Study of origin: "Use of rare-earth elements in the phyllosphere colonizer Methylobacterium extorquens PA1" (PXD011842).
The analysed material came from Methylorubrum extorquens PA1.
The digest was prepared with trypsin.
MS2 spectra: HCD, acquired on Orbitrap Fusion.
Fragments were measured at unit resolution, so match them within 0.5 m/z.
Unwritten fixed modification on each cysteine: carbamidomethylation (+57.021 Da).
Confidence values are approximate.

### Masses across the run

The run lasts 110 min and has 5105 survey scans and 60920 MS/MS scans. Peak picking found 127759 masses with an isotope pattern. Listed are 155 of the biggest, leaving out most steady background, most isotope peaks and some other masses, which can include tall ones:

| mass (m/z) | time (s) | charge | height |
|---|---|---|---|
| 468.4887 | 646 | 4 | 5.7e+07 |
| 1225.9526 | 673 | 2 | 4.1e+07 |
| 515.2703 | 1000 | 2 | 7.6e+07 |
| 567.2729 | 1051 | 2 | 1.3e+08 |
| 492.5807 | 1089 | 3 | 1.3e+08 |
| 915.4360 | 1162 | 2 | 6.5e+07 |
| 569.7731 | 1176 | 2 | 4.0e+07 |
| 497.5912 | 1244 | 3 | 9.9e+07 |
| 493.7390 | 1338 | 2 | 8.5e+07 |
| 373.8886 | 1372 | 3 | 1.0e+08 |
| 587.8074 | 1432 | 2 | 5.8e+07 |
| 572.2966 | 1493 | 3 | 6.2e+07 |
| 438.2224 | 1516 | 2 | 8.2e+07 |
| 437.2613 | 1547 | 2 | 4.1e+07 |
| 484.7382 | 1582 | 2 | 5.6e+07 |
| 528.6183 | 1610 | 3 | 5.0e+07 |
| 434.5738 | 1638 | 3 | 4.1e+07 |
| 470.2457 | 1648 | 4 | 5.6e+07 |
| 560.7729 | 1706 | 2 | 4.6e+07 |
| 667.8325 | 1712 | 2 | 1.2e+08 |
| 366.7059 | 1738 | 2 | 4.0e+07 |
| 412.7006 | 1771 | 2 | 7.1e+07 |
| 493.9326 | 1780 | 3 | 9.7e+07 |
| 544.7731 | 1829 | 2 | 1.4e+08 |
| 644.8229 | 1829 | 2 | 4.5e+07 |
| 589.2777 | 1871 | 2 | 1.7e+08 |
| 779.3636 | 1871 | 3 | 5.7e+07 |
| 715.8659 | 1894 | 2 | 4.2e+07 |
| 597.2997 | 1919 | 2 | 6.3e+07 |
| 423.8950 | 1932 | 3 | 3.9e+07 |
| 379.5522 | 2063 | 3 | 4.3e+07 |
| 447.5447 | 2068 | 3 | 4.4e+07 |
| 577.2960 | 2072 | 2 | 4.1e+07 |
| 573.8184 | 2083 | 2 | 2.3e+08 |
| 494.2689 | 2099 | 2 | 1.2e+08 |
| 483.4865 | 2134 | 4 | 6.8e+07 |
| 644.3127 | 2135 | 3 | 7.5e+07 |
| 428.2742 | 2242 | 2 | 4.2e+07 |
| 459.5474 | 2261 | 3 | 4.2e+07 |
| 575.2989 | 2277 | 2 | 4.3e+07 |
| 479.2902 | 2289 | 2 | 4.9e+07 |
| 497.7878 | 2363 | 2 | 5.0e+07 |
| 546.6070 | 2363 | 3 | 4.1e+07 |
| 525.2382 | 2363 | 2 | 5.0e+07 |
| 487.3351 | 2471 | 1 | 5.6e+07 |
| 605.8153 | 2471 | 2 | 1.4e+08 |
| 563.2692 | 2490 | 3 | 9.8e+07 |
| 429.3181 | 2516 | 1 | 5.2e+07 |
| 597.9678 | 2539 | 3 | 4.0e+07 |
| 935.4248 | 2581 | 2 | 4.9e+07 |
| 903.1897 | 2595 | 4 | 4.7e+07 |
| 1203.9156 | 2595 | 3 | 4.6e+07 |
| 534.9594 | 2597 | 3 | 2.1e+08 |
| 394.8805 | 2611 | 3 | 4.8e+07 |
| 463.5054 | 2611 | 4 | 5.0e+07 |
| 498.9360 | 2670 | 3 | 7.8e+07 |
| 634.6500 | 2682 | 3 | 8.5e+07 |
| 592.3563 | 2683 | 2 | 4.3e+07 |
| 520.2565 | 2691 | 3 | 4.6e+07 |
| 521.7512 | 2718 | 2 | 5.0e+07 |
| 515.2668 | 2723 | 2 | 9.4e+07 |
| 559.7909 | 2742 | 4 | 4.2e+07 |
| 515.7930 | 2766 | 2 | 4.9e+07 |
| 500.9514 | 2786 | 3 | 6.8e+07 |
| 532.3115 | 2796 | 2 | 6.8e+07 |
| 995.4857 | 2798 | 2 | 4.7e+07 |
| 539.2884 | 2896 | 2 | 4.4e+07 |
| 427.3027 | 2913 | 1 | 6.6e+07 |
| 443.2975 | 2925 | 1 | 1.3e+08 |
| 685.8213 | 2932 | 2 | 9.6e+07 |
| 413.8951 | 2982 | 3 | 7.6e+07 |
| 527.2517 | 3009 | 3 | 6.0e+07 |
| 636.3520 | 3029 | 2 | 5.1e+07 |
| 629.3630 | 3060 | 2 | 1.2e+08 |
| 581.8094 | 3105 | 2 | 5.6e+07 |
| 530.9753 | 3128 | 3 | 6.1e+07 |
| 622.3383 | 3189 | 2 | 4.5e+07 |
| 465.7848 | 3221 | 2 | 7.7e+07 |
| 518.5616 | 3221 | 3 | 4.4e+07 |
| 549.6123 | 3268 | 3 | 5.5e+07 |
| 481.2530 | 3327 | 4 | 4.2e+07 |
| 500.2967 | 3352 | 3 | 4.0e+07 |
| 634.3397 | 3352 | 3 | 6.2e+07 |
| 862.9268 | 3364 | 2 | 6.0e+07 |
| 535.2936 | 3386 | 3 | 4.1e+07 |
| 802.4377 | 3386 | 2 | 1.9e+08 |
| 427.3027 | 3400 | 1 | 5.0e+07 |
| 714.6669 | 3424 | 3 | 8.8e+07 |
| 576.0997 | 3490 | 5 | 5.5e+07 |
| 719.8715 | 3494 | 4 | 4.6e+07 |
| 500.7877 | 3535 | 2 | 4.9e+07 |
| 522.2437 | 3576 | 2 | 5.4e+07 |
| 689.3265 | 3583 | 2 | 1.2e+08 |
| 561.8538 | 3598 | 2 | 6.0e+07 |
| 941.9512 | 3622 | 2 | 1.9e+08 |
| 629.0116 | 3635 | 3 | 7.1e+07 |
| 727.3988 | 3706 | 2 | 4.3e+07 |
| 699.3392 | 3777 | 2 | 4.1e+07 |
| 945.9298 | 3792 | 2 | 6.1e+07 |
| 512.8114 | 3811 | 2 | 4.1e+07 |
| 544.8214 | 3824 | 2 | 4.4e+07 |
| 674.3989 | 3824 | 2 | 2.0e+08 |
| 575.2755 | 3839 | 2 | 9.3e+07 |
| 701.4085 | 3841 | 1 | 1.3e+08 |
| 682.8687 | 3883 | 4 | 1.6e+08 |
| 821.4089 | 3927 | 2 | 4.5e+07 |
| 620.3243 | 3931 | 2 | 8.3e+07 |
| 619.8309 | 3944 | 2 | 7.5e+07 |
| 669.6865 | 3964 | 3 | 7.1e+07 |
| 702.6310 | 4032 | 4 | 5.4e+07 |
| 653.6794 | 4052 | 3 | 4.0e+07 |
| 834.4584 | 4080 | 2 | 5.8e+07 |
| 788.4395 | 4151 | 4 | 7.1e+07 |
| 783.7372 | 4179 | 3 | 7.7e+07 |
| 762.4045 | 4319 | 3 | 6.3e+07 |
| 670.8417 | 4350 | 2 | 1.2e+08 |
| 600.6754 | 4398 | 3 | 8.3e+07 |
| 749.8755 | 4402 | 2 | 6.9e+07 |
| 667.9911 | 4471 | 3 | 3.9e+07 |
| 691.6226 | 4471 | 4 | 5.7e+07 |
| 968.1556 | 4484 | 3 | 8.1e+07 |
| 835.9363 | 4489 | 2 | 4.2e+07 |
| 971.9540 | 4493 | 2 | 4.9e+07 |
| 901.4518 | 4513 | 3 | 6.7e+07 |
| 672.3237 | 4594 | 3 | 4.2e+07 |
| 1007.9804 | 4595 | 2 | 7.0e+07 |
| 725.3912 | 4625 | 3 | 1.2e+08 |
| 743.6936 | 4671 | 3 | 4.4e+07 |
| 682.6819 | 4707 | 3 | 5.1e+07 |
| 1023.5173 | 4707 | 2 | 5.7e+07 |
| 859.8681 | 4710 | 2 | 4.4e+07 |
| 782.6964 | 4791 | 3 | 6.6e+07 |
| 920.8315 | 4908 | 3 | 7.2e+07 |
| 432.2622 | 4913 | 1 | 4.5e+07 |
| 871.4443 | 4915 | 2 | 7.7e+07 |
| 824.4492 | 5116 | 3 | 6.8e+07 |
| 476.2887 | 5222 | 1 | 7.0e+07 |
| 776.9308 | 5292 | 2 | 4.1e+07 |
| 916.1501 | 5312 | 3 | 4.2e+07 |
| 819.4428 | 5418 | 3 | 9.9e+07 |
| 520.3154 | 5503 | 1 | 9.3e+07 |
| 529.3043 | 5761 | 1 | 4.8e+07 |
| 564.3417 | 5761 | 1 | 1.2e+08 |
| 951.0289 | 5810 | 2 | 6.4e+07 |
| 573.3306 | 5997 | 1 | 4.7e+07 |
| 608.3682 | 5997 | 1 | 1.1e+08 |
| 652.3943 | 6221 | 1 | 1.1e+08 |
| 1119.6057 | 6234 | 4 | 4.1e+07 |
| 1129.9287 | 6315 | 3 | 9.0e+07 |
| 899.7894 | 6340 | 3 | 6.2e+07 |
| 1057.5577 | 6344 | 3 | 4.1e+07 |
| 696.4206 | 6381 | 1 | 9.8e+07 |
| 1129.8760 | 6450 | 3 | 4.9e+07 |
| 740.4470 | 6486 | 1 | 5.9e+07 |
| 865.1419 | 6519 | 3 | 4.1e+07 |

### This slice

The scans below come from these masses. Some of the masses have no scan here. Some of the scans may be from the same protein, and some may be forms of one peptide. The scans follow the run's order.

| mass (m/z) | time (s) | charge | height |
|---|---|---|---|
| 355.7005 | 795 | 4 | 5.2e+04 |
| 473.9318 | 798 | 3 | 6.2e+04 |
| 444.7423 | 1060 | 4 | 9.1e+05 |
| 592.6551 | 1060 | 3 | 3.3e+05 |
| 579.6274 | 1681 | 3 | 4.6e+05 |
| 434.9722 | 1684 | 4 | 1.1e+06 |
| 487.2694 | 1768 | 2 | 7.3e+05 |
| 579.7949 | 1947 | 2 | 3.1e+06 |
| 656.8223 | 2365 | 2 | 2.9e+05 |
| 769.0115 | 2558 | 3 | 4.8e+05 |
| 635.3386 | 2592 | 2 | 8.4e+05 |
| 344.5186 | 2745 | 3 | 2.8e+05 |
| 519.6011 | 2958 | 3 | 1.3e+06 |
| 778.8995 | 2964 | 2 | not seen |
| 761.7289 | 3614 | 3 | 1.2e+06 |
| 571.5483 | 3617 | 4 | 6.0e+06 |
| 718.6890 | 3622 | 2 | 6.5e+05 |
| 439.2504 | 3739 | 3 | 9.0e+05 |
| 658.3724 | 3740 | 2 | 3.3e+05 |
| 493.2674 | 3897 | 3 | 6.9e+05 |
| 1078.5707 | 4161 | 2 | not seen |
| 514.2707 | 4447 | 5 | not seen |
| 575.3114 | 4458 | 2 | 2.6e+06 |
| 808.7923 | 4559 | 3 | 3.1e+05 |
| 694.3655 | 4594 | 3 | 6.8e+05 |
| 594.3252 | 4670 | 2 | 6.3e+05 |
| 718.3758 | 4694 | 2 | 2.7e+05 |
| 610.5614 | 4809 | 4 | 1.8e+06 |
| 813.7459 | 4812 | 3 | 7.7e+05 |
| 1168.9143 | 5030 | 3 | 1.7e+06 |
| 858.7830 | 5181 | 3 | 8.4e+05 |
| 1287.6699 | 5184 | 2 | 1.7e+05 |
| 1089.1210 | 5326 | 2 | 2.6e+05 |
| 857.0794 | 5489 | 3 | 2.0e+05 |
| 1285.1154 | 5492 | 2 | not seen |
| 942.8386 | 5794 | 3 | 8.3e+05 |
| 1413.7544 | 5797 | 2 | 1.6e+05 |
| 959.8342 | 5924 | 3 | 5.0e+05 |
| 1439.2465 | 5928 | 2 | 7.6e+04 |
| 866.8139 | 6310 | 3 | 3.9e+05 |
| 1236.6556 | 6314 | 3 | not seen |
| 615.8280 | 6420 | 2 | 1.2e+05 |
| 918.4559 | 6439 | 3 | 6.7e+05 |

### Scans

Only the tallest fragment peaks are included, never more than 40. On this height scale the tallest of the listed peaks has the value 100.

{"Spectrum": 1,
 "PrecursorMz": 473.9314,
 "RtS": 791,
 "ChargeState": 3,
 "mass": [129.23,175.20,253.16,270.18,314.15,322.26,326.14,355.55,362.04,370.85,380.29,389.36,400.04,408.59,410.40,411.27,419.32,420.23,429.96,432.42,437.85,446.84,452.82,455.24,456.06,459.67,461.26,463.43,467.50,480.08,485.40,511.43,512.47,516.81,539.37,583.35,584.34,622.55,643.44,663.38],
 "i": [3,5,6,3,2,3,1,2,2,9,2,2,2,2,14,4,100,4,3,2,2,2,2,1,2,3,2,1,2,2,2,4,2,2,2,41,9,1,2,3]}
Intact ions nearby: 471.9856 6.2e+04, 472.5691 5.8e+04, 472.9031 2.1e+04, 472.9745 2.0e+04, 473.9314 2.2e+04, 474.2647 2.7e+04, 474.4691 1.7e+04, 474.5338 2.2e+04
Ions assigned: y_1 (175.20), y_5 (643.44), y_5^2 (322.26), y_6^2 (370.85), y_7^2 (419.32), b_2 (270.18), b_5 (583.35), y_4-NH3 (539.37), b_2-NH3 (253.16), b_6-NH3 (663.38), b_5 13C (584.34)
Interpretation: LRPTDPPSPQRR (very strong)

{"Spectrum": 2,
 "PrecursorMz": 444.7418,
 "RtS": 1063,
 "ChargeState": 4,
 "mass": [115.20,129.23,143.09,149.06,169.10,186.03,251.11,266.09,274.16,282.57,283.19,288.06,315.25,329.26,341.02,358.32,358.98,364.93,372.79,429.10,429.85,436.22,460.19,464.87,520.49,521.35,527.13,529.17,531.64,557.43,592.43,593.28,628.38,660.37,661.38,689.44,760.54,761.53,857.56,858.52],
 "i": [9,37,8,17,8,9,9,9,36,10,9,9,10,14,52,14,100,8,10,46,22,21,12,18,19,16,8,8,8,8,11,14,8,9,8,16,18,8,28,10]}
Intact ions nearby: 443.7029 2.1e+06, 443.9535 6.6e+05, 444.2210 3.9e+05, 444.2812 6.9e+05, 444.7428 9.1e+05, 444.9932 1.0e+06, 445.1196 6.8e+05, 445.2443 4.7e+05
Ions assigned: y_6 (689.44), y_7 (760.54), y_8 (857.56), y_9^2 (464.87), y_10^2 (529.17), y_11^2 (557.43), y_12^2 (593.28), y_13^2 (628.38), b_2 (143.09), b_6 (592.43), a_2 (115.20), y_4 or b_10^2 (460.19), y_7 13C (761.53), y_8 13C (858.52)
Interpretation: AAIHQAAGQAPATKGDRL (very strong)

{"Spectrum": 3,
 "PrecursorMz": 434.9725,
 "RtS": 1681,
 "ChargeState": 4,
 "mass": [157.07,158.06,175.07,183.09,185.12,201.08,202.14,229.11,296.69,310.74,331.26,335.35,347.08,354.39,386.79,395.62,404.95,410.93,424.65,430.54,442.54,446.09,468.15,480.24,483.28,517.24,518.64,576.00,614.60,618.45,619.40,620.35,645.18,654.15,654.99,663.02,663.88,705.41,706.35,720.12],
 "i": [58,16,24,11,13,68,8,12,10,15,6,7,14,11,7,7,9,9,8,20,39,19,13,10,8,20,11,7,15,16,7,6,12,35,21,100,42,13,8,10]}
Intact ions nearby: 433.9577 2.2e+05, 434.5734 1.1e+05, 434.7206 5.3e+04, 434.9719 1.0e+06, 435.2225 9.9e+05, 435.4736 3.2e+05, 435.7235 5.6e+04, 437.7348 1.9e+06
Ions assigned: y_1 (175.07), y_3 (347.08), y_4 (446.09), y_5 (517.24), y_6 (618.45), y_7 (705.41), y_11^2 (614.60), y_12^2 (663.02), y_12^3 (442.54), y_13^3 (480.24), b_2 (185.12), b_14^3 (483.28), a_2 or y_1-H2O (157.07), prec-H2O^4 (430.54), y_6 13C (619.40)
Interpretation: ALDLPNRDHSTAVGDR (very strong)

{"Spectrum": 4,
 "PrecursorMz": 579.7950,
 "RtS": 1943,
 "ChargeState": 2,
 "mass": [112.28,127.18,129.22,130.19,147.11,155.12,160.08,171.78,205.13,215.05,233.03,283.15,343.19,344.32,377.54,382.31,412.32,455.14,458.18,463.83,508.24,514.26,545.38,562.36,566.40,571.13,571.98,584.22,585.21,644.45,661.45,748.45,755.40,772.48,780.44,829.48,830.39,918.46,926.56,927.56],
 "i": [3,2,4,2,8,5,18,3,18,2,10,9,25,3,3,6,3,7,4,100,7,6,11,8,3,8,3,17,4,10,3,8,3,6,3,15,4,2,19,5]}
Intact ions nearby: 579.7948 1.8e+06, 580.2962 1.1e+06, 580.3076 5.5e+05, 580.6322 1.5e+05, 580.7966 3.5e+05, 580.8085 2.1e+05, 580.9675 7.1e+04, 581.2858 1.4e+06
Ions assigned: y_1 (147.11), y_3 (343.19), y_4 (458.18), y_5 (545.38), y_6 (644.45), y_7 (772.48), y_8 (829.48), y_9 (926.56), y_9^2 (463.83), y_10^2 (514.26), b_2 (233.03), y_1-H2O (129.22), y_7-NH3 (755.40), b_2-H2O (215.05), a_2 (205.13), y_8 13C (830.39), y_9 13C (927.56)
Interpretation: MTPGQVSDPVK (very strong)

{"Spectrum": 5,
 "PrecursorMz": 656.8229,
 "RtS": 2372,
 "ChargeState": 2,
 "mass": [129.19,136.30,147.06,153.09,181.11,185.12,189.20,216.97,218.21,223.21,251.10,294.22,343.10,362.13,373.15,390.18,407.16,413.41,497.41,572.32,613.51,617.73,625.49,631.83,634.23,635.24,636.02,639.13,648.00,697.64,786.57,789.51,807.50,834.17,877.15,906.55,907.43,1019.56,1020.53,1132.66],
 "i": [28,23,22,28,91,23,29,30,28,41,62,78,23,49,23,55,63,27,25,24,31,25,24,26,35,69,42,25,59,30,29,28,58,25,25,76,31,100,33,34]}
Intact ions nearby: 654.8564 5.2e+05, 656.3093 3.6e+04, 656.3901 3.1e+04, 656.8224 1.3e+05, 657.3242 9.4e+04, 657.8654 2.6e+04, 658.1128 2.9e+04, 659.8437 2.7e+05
Ions assigned: y_1 (147.06), y_2 (218.21), y_7 (807.50), y_8 (906.55), y_9 (1019.56), y_10 (1132.66), b_1 (181.11), b_2 (294.22), b_3 (407.16), y_1-H2O (129.19), a_1 (153.09), prec-H2O^2 (648.00), y_8 13C (907.43), y_9 13C (1020.53)
Interpretation: [Carbamyl]-HILVESEDEAK (strong)

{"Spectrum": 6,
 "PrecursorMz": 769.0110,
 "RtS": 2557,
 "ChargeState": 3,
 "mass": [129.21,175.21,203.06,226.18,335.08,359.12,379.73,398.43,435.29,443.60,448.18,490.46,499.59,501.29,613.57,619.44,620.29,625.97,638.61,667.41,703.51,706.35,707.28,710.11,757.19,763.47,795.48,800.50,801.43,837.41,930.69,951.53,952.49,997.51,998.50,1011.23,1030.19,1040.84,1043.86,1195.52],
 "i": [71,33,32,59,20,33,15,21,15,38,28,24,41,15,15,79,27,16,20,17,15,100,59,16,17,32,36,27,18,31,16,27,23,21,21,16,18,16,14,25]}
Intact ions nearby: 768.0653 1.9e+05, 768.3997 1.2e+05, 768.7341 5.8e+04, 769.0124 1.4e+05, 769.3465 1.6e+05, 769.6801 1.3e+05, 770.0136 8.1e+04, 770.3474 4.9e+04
Ions assigned: y_1 (175.21), y_2 (335.08), y_3 (448.18), y_5 (619.44), y_6 (706.35), y_7 (837.41), y_8 (951.53), y_10 (1195.52), b_2 (203.06), b_8^2 (435.29), b_9 (997.51), b_9^2 (499.59), b_11^2 (613.57), b_14^2 (800.50), y_16-H2O^2 (930.69), y_5 13C (620.29), y_6 13C (707.28)
Interpretation: DSPKPTDQQIDENMSGNICR (very strong)

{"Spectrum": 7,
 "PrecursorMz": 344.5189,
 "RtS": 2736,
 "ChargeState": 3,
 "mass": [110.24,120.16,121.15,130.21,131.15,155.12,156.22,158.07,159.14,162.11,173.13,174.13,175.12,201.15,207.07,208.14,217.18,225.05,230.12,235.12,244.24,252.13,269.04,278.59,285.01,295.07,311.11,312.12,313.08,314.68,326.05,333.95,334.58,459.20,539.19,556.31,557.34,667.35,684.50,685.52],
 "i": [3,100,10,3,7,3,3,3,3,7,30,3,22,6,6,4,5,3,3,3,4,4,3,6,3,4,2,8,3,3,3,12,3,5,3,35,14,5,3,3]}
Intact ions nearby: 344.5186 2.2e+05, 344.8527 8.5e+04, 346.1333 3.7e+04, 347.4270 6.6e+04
Ions assigned: y_1 (175.12), y_2 (312.12), y_4 (556.31), b_2 (235.12), a_2 (207.07), y_5-H2O^2 or y_5-NH3^2 (333.95), immonium F (120.16), y_4 13C (557.34)
Interpretation: FSLQPFHR (very strong)

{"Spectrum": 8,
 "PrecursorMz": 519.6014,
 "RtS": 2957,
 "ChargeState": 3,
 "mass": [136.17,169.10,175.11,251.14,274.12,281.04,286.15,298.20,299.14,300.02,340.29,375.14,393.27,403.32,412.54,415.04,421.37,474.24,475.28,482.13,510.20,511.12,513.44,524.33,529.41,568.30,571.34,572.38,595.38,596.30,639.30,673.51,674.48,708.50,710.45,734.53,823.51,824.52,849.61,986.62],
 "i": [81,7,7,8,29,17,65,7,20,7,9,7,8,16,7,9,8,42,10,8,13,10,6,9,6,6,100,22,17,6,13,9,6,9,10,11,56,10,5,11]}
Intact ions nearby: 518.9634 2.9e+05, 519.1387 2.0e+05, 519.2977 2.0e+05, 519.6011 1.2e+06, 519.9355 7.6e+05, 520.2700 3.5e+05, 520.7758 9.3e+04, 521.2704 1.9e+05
Ions assigned: y_1 (175.11), y_2 (274.12), y_3 (403.32), y_4 (474.24), y_5 (571.34), y_5^2 (286.15), y_6 (734.53), y_7 (849.61), b_4 (393.27), b_5 (524.33), b_6 (595.38), b_6^2 (298.20), b_7 (708.50), b_8 (823.51), b_8^2 (412.54), b_9 (986.62), immonium Y (136.17), y_4 13C (475.28), y_5 13C (572.38), b_6 13C (596.30), b_8 13C (824.52)
Interpretation: IAAHMALDYPAEVR (very strong)

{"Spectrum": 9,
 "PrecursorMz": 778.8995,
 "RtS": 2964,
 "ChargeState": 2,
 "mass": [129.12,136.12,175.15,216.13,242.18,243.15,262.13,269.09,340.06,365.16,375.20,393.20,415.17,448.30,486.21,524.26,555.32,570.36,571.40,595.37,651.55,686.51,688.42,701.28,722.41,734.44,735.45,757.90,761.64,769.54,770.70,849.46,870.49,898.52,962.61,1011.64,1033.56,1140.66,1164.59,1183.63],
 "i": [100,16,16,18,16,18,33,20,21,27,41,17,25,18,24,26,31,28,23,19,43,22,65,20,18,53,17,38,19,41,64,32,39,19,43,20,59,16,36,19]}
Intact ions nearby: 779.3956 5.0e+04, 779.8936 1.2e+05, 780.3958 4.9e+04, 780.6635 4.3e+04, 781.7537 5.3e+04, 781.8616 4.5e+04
The same neutral mass as scan 8, at another charge and at about the same time. Shared peaks include scan 8's b_4, b_5, b_6, y_1, y_5, y_6 and y_7.
Ions assigned: y_1 (175.15), y_5 (571.40), y_6 (734.44), y_7 (849.46), y_8 (962.61), y_9 (1033.56), y_10 (1164.59), y_11^2 (651.55), y_13^2 (722.41), b_4 (393.20), b_5 (524.26), b_6 (595.37), b_4-H2O (375.20), prec-H2O^2 (769.54), immonium Y (136.12), y_6 13C (735.45)
Interpretation: IAAHMALDYPAEVR (very strong)

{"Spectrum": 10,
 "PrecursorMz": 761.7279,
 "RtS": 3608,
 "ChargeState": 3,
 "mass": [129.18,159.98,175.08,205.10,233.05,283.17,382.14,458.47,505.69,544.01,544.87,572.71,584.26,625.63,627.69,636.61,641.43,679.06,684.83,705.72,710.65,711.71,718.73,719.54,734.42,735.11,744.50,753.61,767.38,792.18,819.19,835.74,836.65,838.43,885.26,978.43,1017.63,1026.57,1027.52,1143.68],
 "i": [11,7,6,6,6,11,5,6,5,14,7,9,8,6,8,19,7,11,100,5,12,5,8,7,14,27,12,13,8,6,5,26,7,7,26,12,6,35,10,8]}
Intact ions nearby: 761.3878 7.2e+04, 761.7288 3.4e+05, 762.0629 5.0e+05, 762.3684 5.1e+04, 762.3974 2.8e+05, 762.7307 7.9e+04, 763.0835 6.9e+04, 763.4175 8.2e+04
Ions assigned: y_1 (175.08), y_5 (710.65), y_6 (767.38), y_9 (1143.68), y_9^2 (572.71), y_10^2 (636.61), y_12^2 (734.42), y_13^2 (792.18), y_14^2 (835.74), y_15^2 (885.26), y_18^3 (684.83), b_2 (233.05), a_2 (205.10), y_5 13C (711.71)
Interpretation: MTPGQVSDPVKTQFGWHVLR (very strong)

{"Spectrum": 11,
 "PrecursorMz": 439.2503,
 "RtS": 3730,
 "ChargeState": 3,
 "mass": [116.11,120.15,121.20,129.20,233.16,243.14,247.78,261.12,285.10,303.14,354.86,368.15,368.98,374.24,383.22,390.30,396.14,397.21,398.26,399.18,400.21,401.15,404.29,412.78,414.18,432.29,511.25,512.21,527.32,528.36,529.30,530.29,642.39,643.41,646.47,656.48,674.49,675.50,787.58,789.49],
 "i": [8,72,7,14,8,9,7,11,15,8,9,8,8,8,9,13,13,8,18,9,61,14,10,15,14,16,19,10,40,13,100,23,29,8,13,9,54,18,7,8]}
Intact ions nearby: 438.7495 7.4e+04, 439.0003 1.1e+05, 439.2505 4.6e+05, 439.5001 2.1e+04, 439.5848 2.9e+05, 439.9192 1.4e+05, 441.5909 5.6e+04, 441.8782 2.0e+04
Ions assigned: y_1 (116.11), y_3 (400.21), y_4 (529.30), y_5 (642.39), y_6 (789.49), b_3 (285.10), b_4 (398.26), b_5 (527.32), b_6 (674.49), b_7 (787.58), y_3-NH3 (383.22), y_4-H2O (511.25), immonium F (120.15), y_3 13C (401.15), b_5 13C (528.36), y_4 13C (530.29), y_5 13C (643.41), b_6 13C (675.50)
Interpretation: KGVLEFLEQRP (very strong)

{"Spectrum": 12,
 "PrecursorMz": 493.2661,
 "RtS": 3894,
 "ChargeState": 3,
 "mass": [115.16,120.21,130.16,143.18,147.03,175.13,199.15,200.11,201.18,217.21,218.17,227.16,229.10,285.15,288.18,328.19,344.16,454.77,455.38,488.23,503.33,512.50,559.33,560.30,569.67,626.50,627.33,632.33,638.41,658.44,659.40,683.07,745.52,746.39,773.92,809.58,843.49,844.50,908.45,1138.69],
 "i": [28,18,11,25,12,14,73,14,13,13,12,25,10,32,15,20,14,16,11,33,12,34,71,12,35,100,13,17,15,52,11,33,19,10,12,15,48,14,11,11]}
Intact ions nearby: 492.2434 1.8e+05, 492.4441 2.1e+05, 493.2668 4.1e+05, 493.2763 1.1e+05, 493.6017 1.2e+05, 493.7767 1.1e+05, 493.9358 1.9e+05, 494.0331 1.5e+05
Ions assigned: y_1 (147.03), y_4 (503.33), y_5 (632.33), y_6 (745.52), y_7 (908.45), y_7^2 (454.77), y_8^2 (512.50), y_9 (1138.69), y_9^2 (569.67), y_10^2 (626.50), y_11^2 (683.07), b_2 (227.16), b_4 (455.38), b_8^2 (488.23), y_1-NH3 (130.16), a_2 (199.15), y_6 13C (746.39)
Interpretation: LLLDDYLEREAK (very strong)

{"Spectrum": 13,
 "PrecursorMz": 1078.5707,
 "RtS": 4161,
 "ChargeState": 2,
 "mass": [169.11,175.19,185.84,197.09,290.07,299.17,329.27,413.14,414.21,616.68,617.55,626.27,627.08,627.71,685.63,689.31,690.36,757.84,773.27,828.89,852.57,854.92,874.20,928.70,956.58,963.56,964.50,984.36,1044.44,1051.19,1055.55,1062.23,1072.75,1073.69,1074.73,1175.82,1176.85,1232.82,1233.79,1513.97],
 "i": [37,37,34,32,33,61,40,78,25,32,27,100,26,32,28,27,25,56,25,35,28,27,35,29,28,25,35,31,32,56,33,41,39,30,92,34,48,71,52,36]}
Ions assigned: y_1 (175.19), y_3 (329.27), y_13 (1175.82), y_14 (1232.82), y_17 (1513.97), y_17^2 (757.84), b_10-H2O (963.56), y_14 13C (1233.79)
Interpretation: TEPVTDPALGPPGAAGVPLSPGR (strong)

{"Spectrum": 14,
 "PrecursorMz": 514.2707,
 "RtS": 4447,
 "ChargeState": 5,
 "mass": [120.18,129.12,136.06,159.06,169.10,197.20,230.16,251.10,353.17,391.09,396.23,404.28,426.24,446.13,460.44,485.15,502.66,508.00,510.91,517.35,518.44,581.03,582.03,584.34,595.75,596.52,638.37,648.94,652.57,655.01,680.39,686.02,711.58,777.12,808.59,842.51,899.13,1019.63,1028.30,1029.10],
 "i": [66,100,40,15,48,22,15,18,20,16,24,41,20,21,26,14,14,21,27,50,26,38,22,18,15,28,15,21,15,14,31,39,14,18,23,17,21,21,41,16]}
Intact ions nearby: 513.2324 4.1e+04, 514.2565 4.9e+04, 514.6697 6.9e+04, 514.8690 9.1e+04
Ions assigned: y_3 (404.28), y_4 (517.35), y_5 (680.39), y_6 (808.59), y_11^2 (711.58), y_12^2 (777.12), y_14^2 (899.13), y_15^3 (648.94), b_2 (230.16), b_4 (426.24), y_1-H2O (129.12), y_8-NH3 (1019.63), prec-H2O^5 (510.91), immonium F (120.18), immonium Y (136.06)
Interpretation: TKPVPTFDEMKEQIDQYLTRK (very strong)

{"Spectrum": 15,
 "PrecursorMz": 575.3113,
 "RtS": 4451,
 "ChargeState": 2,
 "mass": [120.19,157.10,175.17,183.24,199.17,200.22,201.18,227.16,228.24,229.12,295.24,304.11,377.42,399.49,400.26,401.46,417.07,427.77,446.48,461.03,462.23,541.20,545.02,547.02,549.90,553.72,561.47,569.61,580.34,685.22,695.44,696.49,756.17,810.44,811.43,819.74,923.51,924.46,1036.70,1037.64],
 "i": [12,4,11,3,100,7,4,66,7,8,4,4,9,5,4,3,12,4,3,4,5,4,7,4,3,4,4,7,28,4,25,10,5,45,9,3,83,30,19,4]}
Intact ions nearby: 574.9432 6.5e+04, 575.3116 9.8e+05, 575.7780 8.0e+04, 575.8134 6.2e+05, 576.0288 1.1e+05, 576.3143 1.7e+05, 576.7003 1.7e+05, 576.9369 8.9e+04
Compared with scan 12, the neutral mass is about 328.17 Da lighter. Recurring here: scan 12's b_2. Shifted by that mass, divided by the ion's charge: scan 12's y_4 to 175.17 (y_1 here), y_5 to 304.11 (y_2 here), y_7 to 580.34 (y_4 here), y_9 to 810.44 (y_6 here), y_10^2 to 462.23 (y_7^2 here).
Ions assigned: y_1 (175.17), y_2 (304.11), y_4 (580.34), y_5 (695.44), y_6 (810.44), y_7 (923.51), y_7^2 (462.23), y_8 (1036.70), b_2 (227.16), y_1-H2O (157.10), a_2 (199.17), y_5 13C (696.49), y_6 13C (811.43), y_7 13C (924.46), y_8 13C (1037.64)
Interpretation: LLLDDYLER (very strong)

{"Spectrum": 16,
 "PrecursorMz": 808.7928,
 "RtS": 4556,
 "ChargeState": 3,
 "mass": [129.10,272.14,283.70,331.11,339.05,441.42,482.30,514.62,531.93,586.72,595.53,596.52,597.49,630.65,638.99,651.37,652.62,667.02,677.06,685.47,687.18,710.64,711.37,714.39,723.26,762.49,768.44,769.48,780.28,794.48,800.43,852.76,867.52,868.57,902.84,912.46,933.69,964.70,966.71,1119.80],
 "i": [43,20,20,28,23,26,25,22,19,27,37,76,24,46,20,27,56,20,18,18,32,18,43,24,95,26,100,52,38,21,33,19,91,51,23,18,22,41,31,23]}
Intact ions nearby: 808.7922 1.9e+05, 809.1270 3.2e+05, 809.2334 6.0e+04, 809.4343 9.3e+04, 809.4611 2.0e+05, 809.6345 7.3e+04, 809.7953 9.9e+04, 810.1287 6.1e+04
Ions assigned: no assignments
Interpretation: no confident match

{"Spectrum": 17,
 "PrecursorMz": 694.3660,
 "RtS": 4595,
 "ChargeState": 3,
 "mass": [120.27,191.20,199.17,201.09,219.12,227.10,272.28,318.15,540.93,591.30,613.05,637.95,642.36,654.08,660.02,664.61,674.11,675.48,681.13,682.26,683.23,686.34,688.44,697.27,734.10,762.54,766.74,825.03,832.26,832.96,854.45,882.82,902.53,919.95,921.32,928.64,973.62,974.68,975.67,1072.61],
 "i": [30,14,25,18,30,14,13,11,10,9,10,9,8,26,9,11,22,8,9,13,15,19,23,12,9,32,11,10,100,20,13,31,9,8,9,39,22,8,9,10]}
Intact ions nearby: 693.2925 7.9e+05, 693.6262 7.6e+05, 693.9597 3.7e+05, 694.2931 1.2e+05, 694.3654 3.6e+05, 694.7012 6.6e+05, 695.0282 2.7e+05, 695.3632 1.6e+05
Ions assigned: y_2 (272.28), y_8 (902.53), y_9 (973.62), y_10 (1072.61), y_13^2 (697.27), y_17^2 (882.82), b_2 (219.12), b_3 (318.15), b_2-H2O (201.09), b_9-H2O (854.45), a_2 (191.20), y_16^2 or b_17^2 (832.26), immonium F (120.27), y_9 13C (974.68)
Interpretation: FAVTPGDPSHVAVEAALFPR (strong)

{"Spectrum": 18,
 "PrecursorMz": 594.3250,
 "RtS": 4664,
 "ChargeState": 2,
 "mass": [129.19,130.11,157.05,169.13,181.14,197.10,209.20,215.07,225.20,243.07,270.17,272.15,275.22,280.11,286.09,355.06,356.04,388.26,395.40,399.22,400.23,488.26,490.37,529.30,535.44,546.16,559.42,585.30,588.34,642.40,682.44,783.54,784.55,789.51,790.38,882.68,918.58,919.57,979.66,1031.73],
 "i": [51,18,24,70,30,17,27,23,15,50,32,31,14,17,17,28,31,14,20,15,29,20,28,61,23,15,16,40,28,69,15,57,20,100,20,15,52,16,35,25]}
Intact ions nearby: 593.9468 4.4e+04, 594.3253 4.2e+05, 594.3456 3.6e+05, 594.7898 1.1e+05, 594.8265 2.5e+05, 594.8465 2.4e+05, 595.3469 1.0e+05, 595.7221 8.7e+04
Compared with scan 11, the neutral mass is about 128.09 Da lighter. The peaks in common include that scan's y_3, y_4, y_5 and y_6. Shifted by that mass: scan 11's b_3 to 157.05 (b_2 here), b_4 to 270.17 (b_3 here), b_5 to 399.22 (b_4 here), b_6 to 546.16 (b_5 here).
Ions assigned: y_2 (272.15), y_3 (400.23), y_4 (529.30), y_5 (642.40), y_6 (789.51), y_6^2 (395.40), y_7 (918.58), y_8 (1031.73), b_2 (157.05), b_3 (270.17), b_4 (399.22), b_5 (546.16), a_2 (129.19), prec-H2O^2 (585.30), y_6 13C (790.38), y_7 13C (919.57)
Interpretation: GVLEFLEQRP (very strong)

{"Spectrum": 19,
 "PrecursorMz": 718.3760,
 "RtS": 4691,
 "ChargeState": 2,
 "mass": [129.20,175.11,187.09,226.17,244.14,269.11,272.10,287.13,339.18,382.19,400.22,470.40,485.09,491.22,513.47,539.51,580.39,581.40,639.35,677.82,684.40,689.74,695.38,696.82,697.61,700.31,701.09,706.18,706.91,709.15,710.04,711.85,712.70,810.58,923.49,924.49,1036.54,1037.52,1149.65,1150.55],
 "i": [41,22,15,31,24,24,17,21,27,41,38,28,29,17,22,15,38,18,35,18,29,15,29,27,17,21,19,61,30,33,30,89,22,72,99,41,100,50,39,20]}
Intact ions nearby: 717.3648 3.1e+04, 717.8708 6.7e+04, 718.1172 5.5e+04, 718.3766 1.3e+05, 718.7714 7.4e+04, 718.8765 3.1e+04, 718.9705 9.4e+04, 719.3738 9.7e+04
Against scan 15, this peptide measures about 286.13 Da heavier. The peaks in common include that scan's y_1, y_4, y_5, y_6, y_7 and y_8. Moved by the same mass: that scan's b_2 to 513.47 (b_4 here).
Ions assigned: y_1 (175.11), y_4 (580.39), y_5 (695.38), y_6 (810.58), y_7 (923.49), y_8 (1036.54), y_9 (1149.65), y_10^2 (639.35), b_2 (287.13), b_3 (400.22), b_4 (513.47), y_5-H2O^2 (339.18), b_2-H2O (269.11), b_3-H2O (382.19), prec-H2O^2 (709.15), y_4 13C (581.40), y_7 13C (924.49), y_8 13C (1037.52), y_9 13C (1150.55)
Interpretation: [Carbamyl]-DKLLLDDYLER (moderate)

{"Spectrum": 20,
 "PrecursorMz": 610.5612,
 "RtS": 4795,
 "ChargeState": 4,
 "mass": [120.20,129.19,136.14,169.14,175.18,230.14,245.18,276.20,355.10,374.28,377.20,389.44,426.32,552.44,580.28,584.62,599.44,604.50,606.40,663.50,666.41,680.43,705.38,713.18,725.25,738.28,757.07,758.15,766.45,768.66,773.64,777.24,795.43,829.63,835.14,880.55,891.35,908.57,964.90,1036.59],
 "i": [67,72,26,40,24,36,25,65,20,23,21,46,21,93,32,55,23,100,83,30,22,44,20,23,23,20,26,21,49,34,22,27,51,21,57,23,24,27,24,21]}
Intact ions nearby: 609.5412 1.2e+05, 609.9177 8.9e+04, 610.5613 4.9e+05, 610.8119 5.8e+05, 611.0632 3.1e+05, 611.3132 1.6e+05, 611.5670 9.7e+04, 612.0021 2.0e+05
Compared with scan 14, this peptide measures about 128.10 Da lighter. Recurring here: that scan's b_2 and b_4. Moved by the same mass, divided by the ion's charge: scan 14's y_3 to 276.20 (y_2 here), y_4 to 389.44 (y_3 here), y_5 to 552.44 (y_4 here), y_6 to 680.43 (y_5 here), y_12^2 to 713.18 (y_11^2 here).
Ions assigned: y_1 (175.18), y_2 (276.20), y_3 (389.44), y_4 (552.44), y_5 (680.43), y_6 (795.43), y_7 (908.57), y_8 (1036.59), y_11^2 (713.18), y_13^2 (835.14), y_17^3 (705.38), b_2 (230.14), b_4 (426.32), b_13^2 (766.45), b_15^2 (880.55), immonium F (120.20), immonium Y (136.14)
Interpretation: TKPVPTFDEMKEQIDQYLTR (very strong)

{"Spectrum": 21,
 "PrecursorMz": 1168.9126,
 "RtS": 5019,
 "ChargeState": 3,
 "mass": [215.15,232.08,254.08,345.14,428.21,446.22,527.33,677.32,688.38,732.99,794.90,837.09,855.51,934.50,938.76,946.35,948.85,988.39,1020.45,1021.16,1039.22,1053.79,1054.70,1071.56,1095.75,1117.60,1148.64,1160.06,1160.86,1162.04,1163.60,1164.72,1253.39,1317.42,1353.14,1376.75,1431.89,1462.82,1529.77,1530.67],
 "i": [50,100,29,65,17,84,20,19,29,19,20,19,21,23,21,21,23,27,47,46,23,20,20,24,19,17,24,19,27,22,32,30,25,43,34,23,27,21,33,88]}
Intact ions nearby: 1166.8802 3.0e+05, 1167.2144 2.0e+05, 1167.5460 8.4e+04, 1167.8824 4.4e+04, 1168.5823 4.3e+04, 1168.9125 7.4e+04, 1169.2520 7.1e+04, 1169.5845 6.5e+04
Ions assigned: y_7 (855.51), y_10 (1163.60), y_12^2 (688.38), y_13 (1462.82), y_18^2 (988.39), y_19^2 (1039.22), y_20^2 (1095.75), y_21^2 (1160.06), y_24^2 (1317.42), y_25^2 (1353.14), y_27^2 (1431.89), y_29^2 (1529.77), y_29^3 (1020.45), b_2 (232.08), b_3 (345.14), b_4 (446.22), b_20^2 (1021.16), b_4-H2O or y_7^2 (428.21), y_10 13C (1164.72)
Interpretation: ACITPVSAAEGQEITTIEGLSPDGNHPVQVAWR picked at isotope +1 (strong)

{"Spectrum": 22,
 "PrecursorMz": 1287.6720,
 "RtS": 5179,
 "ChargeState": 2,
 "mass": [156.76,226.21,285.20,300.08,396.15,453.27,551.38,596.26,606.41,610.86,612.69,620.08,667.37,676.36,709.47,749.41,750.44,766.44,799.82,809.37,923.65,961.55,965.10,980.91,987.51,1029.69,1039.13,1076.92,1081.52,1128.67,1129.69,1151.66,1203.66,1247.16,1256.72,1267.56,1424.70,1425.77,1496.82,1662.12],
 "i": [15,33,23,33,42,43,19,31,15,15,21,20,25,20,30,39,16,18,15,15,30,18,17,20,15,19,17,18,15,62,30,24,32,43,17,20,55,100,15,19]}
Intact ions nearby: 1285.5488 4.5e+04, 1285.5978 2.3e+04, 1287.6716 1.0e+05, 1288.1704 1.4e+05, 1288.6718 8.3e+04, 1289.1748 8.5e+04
Ions assigned: y_5 (551.38), y_7 (749.41), y_11 (1128.67), y_13 (1256.72), y_15 (1424.70), b_4 (396.15), b_5 (453.27), b_8 (766.44), a_9 (809.37), y_13-H2O^2 or b_7-NH3 (620.08), y_7 13C (750.44), y_11 13C (1129.69)
Interpretation: GLPQGIAEALEAPAGAPAPNPTAASFR (strong)

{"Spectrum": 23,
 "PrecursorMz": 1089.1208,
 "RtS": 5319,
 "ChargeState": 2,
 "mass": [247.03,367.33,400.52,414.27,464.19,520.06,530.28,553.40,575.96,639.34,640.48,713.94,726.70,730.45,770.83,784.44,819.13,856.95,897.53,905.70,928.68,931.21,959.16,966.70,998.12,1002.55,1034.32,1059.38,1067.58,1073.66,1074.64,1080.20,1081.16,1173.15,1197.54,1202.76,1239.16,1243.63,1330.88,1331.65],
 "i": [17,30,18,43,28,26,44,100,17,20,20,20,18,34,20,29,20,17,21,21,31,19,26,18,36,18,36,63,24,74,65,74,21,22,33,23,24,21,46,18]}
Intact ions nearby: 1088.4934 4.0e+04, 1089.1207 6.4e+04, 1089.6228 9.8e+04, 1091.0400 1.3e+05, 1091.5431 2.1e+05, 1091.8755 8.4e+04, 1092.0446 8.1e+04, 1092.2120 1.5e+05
Ions assigned: y_5 (553.40), y_9 (905.70), y_11 (1073.66), y_12 (1202.76), y_14 (1330.88), b_5-H2O (530.28), b_7-H2O (730.45), prec-H2O^2 (1080.20)
Interpretation: LAYSLVTVGAEPAPALAPPLAR (weak)

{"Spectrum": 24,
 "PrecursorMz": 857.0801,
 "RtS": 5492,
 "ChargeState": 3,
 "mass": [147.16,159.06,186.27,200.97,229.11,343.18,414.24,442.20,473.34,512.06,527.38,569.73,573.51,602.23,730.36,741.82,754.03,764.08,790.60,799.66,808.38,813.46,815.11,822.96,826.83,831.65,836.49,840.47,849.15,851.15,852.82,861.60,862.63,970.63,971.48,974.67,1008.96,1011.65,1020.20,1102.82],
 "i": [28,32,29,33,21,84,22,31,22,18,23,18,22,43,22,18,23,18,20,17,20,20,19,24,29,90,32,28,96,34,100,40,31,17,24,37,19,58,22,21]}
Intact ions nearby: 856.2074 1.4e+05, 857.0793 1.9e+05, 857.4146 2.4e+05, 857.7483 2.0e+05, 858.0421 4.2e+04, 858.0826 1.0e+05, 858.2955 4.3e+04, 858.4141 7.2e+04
Ions assigned: y_1 (147.16), y_6 (602.23), y_7 (730.36), y_8 (861.60), y_9 (974.67), y_10 (1102.82), b_2 (229.11), b_3 (343.18), b_4 (442.20), b_8-H2O (840.47), a_2 (200.97), a_4 (414.24), b_18^2 or y_18-H2O^2 (1020.20), prec-H2O^3 (851.15)
Interpretation: DLNVAQCGYCQTGQIMQAASLLK (strong)

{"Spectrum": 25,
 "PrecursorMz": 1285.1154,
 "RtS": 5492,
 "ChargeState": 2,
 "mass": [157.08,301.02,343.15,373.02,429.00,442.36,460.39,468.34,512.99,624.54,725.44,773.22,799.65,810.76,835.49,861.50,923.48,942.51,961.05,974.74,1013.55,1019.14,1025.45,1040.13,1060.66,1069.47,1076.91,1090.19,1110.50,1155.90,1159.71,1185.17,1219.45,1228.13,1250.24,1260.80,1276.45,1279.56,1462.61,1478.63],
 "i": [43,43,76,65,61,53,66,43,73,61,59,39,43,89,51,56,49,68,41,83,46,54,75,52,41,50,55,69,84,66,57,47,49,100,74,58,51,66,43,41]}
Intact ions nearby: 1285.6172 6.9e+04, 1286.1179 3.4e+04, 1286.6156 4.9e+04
Same neutral mass as scan 24, in a different charge state and at about the same time. Shared peaks include that scan's b_3, b_4, y_8 and y_9.
Ions assigned: y_4 (460.39), y_8 (861.50), y_9 (974.74), y_11 (1159.71), y_12 (1260.80), b_3 (343.15), b_4 (442.36), prec-H2O^2 (1276.45)
Interpretation: DLNVAQCGYCQTGQIMQAASLLK (strong)

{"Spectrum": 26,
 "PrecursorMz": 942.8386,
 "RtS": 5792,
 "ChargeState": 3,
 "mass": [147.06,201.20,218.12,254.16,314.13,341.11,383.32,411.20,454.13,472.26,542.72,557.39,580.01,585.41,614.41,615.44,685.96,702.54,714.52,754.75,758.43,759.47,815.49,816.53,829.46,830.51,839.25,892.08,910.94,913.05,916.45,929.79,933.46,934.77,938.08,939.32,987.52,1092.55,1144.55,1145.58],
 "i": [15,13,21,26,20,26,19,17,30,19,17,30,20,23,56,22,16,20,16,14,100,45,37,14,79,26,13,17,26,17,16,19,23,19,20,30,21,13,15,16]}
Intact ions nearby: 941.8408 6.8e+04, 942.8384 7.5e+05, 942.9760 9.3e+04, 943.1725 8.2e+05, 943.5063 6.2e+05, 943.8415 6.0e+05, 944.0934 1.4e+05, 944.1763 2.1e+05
Ions assigned: y_1 (147.06), y_2 (218.12), y_5 (557.39), y_6 (614.41), y_8 (758.43), y_9 (829.46), y_12 (1144.55), b_3 (314.13), b_5 (472.26), b_6 (585.41), b_7 (714.52), b_8 (815.49), y_6 13C (615.44), y_8 13C (759.47), b_8 13C (816.53), y_9 13C (830.51)
Interpretation: AELSAIETPTLVSVGTLDTVAGSGPELAK (strong)

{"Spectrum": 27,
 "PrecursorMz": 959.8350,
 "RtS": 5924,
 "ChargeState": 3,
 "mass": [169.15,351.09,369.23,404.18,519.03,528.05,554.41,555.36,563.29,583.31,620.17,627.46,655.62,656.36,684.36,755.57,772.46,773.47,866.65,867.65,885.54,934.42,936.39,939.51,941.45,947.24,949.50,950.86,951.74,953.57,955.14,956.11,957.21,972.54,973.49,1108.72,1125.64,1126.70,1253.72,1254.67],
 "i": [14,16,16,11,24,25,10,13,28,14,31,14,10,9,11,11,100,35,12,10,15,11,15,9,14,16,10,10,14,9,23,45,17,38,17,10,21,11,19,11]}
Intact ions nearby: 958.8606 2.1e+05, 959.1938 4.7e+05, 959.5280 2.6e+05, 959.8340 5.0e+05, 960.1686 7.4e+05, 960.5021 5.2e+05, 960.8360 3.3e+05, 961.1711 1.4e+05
Ions assigned: y_4 (404.18), y_8 (772.46), y_9 (885.54), y_10 (972.54), y_13 (1253.72), y_13^2 (627.46), b_6 (583.31), b_7 (684.36), b_10 (941.45), b_11^2 (528.05), b_12 (1125.64), b_12^2 (563.29), b_13^2 (620.17), b_14^2 (655.62), b_20^2 (953.57), a_6 (555.36), b_16^2 or b_8 (755.57), y_8 13C (773.47), y_10 13C (973.49), b_12 13C (1126.70), y_13 13C (1254.67)
Interpretation: VNGQAITAADLAIAAEDPALSLPGVDEGAK (strong)

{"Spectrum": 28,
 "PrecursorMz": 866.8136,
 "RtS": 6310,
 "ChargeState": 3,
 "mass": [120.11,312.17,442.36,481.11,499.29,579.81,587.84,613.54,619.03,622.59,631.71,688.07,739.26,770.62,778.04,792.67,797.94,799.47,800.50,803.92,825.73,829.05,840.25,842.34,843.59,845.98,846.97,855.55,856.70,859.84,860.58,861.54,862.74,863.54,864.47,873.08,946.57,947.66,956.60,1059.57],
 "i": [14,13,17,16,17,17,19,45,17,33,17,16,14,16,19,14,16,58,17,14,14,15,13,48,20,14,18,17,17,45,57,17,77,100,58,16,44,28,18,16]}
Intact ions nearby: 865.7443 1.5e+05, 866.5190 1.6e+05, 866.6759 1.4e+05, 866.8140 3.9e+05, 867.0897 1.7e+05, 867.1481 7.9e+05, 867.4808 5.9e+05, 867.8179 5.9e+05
Ions assigned: y_4 (442.36), y_5 (499.29), y_6 (613.54), y_8 (799.47), y_9 (946.57), y_10 (1059.57), b_6^2 (312.17), b_8 (792.67), b_9 (863.54), b_10^2 (481.11), b_12^2 (587.84), b_13^2 (631.71), b_15^2 (770.62), b_14-H2O^2 (688.07), b_6 or b_13-H2O^2 (622.59), immonium F (120.11), y_8 13C (800.50), b_9 13C (864.47), y_9 13C (947.66)
Interpretation: RPIAALGLAPLTSMFLFGENGPGLR (very strong)

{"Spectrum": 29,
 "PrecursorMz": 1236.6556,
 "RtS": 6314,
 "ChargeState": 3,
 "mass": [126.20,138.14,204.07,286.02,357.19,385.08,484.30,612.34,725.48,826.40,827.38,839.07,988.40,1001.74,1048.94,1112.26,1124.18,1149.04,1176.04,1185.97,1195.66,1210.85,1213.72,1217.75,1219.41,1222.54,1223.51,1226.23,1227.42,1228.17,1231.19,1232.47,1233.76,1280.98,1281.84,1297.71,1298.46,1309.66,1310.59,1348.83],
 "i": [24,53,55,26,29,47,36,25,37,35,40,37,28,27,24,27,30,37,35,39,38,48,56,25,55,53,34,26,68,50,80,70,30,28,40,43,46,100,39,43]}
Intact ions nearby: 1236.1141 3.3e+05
Ions assigned: no assignments
Interpretation: no reliable match

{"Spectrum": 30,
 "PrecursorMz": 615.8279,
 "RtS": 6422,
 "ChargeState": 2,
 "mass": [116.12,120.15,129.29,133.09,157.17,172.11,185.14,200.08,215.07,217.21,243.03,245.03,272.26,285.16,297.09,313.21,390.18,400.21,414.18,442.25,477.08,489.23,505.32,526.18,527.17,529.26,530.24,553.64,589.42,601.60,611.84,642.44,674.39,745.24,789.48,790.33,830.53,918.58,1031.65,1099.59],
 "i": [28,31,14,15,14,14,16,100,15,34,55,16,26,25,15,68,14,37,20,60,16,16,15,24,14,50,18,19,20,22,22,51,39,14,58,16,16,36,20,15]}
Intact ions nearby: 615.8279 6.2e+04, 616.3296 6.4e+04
Relative to scan 18, the neutral mass is about 43.01 Da heavier. Shared peaks include that scan's y_2, y_3, y_4, y_5, y_6, y_7 and y_8. Shifted by that mass: scan 18's b_2 to 200.08, b_3 to 313.21, b_4 to 442.25, b_5 to 589.42.
Ions assigned: y_1 (116.12), y_2 (272.26), y_3 (400.21), y_4 (529.26), y_5 (642.44), y_6 (789.48), y_7 (918.58), y_8 (1031.65), b_2 (200.08), b_3 (313.21), b_4 (442.25), b_5 (589.42), a_2 (172.11), a_3 (285.16), immonium F (120.15), y_4 13C (530.24), y_6 13C (790.33)
Interpretation: [Carbamyl]-GVLEFLEQRP (strong)

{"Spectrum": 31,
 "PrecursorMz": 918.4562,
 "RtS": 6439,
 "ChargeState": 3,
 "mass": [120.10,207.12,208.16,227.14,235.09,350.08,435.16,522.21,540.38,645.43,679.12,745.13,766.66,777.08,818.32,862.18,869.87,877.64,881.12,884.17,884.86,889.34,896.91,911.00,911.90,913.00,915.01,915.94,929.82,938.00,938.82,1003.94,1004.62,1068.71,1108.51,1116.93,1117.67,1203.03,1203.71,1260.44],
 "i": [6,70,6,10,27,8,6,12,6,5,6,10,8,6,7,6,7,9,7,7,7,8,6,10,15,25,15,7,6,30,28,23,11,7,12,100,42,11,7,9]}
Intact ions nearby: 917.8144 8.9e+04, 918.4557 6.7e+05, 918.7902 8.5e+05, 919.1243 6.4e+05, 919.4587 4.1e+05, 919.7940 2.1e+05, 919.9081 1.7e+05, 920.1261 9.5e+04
Ions assigned: y_8 (818.32), y_15^2 (889.34), y_16^2 (938.00), y_17^2 (1003.94), y_19^2 (1116.93), y_19^3 (745.13), y_21^2 (1203.03), y_22^2 (1260.44), b_2 (235.09), b_3 (350.08), b_5 (522.21), b_15^2 (911.00), b_19^2 (1117.67), a_2 (207.12), immonium F (120.10)
Interpretation: SFDGDPEMPLLWYLRDELGLTGTK (strong)

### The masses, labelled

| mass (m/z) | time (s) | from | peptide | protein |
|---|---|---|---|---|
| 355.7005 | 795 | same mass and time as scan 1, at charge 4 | LRPTDPPSPQRR | Glucan biosynthesis protein D (A0A1S1NVQ3) |
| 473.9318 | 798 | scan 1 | LRPTDPPSPQRR | Glucan biosynthesis protein D (A0A1S1NVQ3) |
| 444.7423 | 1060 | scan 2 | AAIHQAAGQAPATKGDRL | Oxidoreductase, 2Fe-2S subunit (A0A2N9AJ47) |
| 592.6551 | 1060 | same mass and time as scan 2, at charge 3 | AAIHQAAGQAPATKGDRL | Oxidoreductase, 2Fe-2S subunit (A0A2N9AJ47) |
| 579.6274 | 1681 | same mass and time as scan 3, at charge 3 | ALDLPNRDHSTAVGDR | Alpha/beta hydrolase (A0A1S1P105) |
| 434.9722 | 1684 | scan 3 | ALDLPNRDHSTAVGDR | Alpha/beta hydrolase (A0A1S1P105) |
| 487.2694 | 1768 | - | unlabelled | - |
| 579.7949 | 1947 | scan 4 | MTPGQVSDPVK | Parvulin-like PPIase (A0A1S1P6Y4) |
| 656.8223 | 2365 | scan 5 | [Carbamyl]-HILVESEDEAK | Parvulin-like PPIase (A0A1S1P6Y4) |
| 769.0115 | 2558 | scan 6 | DSPKPTDQQIDENMSGNICR | Oxidoreductase, 2Fe-2S subunit (A0A2N9AJ47) |
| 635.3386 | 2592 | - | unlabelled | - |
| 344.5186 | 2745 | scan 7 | FSLQPFHR | Glucan biosynthesis protein D (A0A1S1NVQ3) |
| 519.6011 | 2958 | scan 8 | IAAHMALDYPAEVR | Alpha/beta hydrolase (A0A1S1P105) |
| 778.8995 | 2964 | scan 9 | IAAHMALDYPAEVR | Alpha/beta hydrolase (A0A1S1P105) |
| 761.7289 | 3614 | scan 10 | MTPGQVSDPVKTQFGWHVLR | Parvulin-like PPIase (A0A1S1P6Y4) |
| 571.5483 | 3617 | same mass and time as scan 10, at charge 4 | MTPGQVSDPVKTQFGWHVLR | Parvulin-like PPIase (A0A1S1P6Y4) |
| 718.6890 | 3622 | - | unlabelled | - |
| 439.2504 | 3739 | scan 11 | KGVLEFLEQRP | Alpha/beta hydrolase (A0A1S1P105) |
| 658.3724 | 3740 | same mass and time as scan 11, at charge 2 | KGVLEFLEQRP | Alpha/beta hydrolase (A0A1S1P105) |
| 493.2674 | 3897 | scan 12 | LLLDDYLEREAK | Parvulin-like PPIase (A0A1S1P6Y4) |
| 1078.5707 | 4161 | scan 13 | TEPVTDPALGPPGAAGVPLSPGR | peptidoglycan lytic exotransglycosylase (A0AAX3WJG1) |
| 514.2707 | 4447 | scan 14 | TKPVPTFDEMKEQIDQYLTRK | Parvulin-like PPIase (A0A1S1P6Y4) |
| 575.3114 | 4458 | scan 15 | LLLDDYLER | Parvulin-like PPIase (A0A1S1P6Y4) |
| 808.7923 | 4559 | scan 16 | unlabelled | - |
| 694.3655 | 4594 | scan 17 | FAVTPGDPSHVAVEAALFPR | Glucan biosynthesis protein D (A0A1S1NVQ3) |
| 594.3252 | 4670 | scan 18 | GVLEFLEQRP | Alpha/beta hydrolase (A0A1S1P105) |
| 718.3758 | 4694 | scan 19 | [Carbamyl]-DKLLLDDYLER (uncertain) | Parvulin-like PPIase (A0A1S1P6Y4), if the peptide is right |
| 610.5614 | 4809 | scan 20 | TKPVPTFDEMKEQIDQYLTR | Parvulin-like PPIase (A0A1S1P6Y4) |
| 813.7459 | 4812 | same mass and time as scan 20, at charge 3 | TKPVPTFDEMKEQIDQYLTR | Parvulin-like PPIase (A0A1S1P6Y4) |
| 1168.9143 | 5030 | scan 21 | ACITPVSAAEGQEITTIEGLSPDGNHPVQVAWR picked at isotope +1 | Oxidoreductase, 2Fe-2S subunit (A0A2N9AJ47) |
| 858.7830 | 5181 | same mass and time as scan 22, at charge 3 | GLPQGIAEALEAPAGAPAPNPTAASFR | Alpha/beta hydrolase (A0A1S1P105) |
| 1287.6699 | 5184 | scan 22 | GLPQGIAEALEAPAGAPAPNPTAASFR | Alpha/beta hydrolase (A0A1S1P105) |
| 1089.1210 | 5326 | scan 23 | LAYSLVTVGAEPAPALAPPLAR (uncertain) | Glucan biosynthesis protein D (A0A1S1NVQ3), if the peptide is right |
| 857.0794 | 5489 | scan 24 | DLNVAQCGYCQTGQIMQAASLLK | Oxidoreductase, 2Fe-2S subunit (A0A2N9AJ47) |
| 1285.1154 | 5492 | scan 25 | DLNVAQCGYCQTGQIMQAASLLK | Oxidoreductase, 2Fe-2S subunit (A0A2N9AJ47) |
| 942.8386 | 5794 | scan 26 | AELSAIETPTLVSVGTLDTVAGSGPELAK | Alpha/beta hydrolase (A0A1S1P105) |
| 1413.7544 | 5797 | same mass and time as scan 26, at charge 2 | AELSAIETPTLVSVGTLDTVAGSGPELAK | Alpha/beta hydrolase (A0A1S1P105) |
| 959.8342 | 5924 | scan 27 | VNGQAITAADLAIAAEDPALSLPGVDEGAK | Parvulin-like PPIase (A0A1S1P6Y4) |
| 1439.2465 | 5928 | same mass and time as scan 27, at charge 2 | VNGQAITAADLAIAAEDPALSLPGVDEGAK | Parvulin-like PPIase (A0A1S1P6Y4) |
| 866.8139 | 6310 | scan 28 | RPIAALGLAPLTSMFLFGENGPGLR | Glucan biosynthesis protein D (A0A1S1NVQ3) |
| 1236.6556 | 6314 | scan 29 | unlabelled | - |
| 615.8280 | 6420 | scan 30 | [Carbamyl]-GVLEFLEQRP | Alpha/beta hydrolase (A0A1S1P105) |
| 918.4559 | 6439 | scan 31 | SFDGDPEMPLLWYLRDELGLTGTK | Oxidoreductase, 2Fe-2S subunit (A0A2N9AJ47) |

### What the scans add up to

- Scans 1, 7, 17 and 28: 4 peptides of Glucan biosynthesis protein D (BK022_23800, A0A1S1NVQ3, Methylorubrum extorquens). These scans cover residues 122-129, 266-310 and 465-476 of its 558 residues. Scan 23 may belong here too.
- Scans 2, 6, 21, 24, 25 and 31: 5 peptides of Oxidoreductase, 2Fe-2S subunit (TK0001_0782, A0A2N9AJ47, Methylorubrum extorquens). These scans cover residues 15-38, 60-135 and 144-161 of its 161 residues.
- Scans 3, 8, 9, 11, 18, 22, 26 and 30: 6 peptides of Alpha/beta hydrolase (BK022_10695, A0A1S1P105, Methylorubrum extorquens). These scans cover residues 112-125, 141-167, 194-222, 229-244 and 248-258 of its 258 residues.
- Scans 4, 5, 10, 12, 14, 15, 20 and 27: 8 peptides of Parvulin-like PPIase (BK022_07990, A0A1S1P6Y4, Methylorubrum extorquens). These scans cover residues 53-82, 122-133, 162-172, 223-242 and 248-268 of its 300 residues. Scan 19 may belong here too.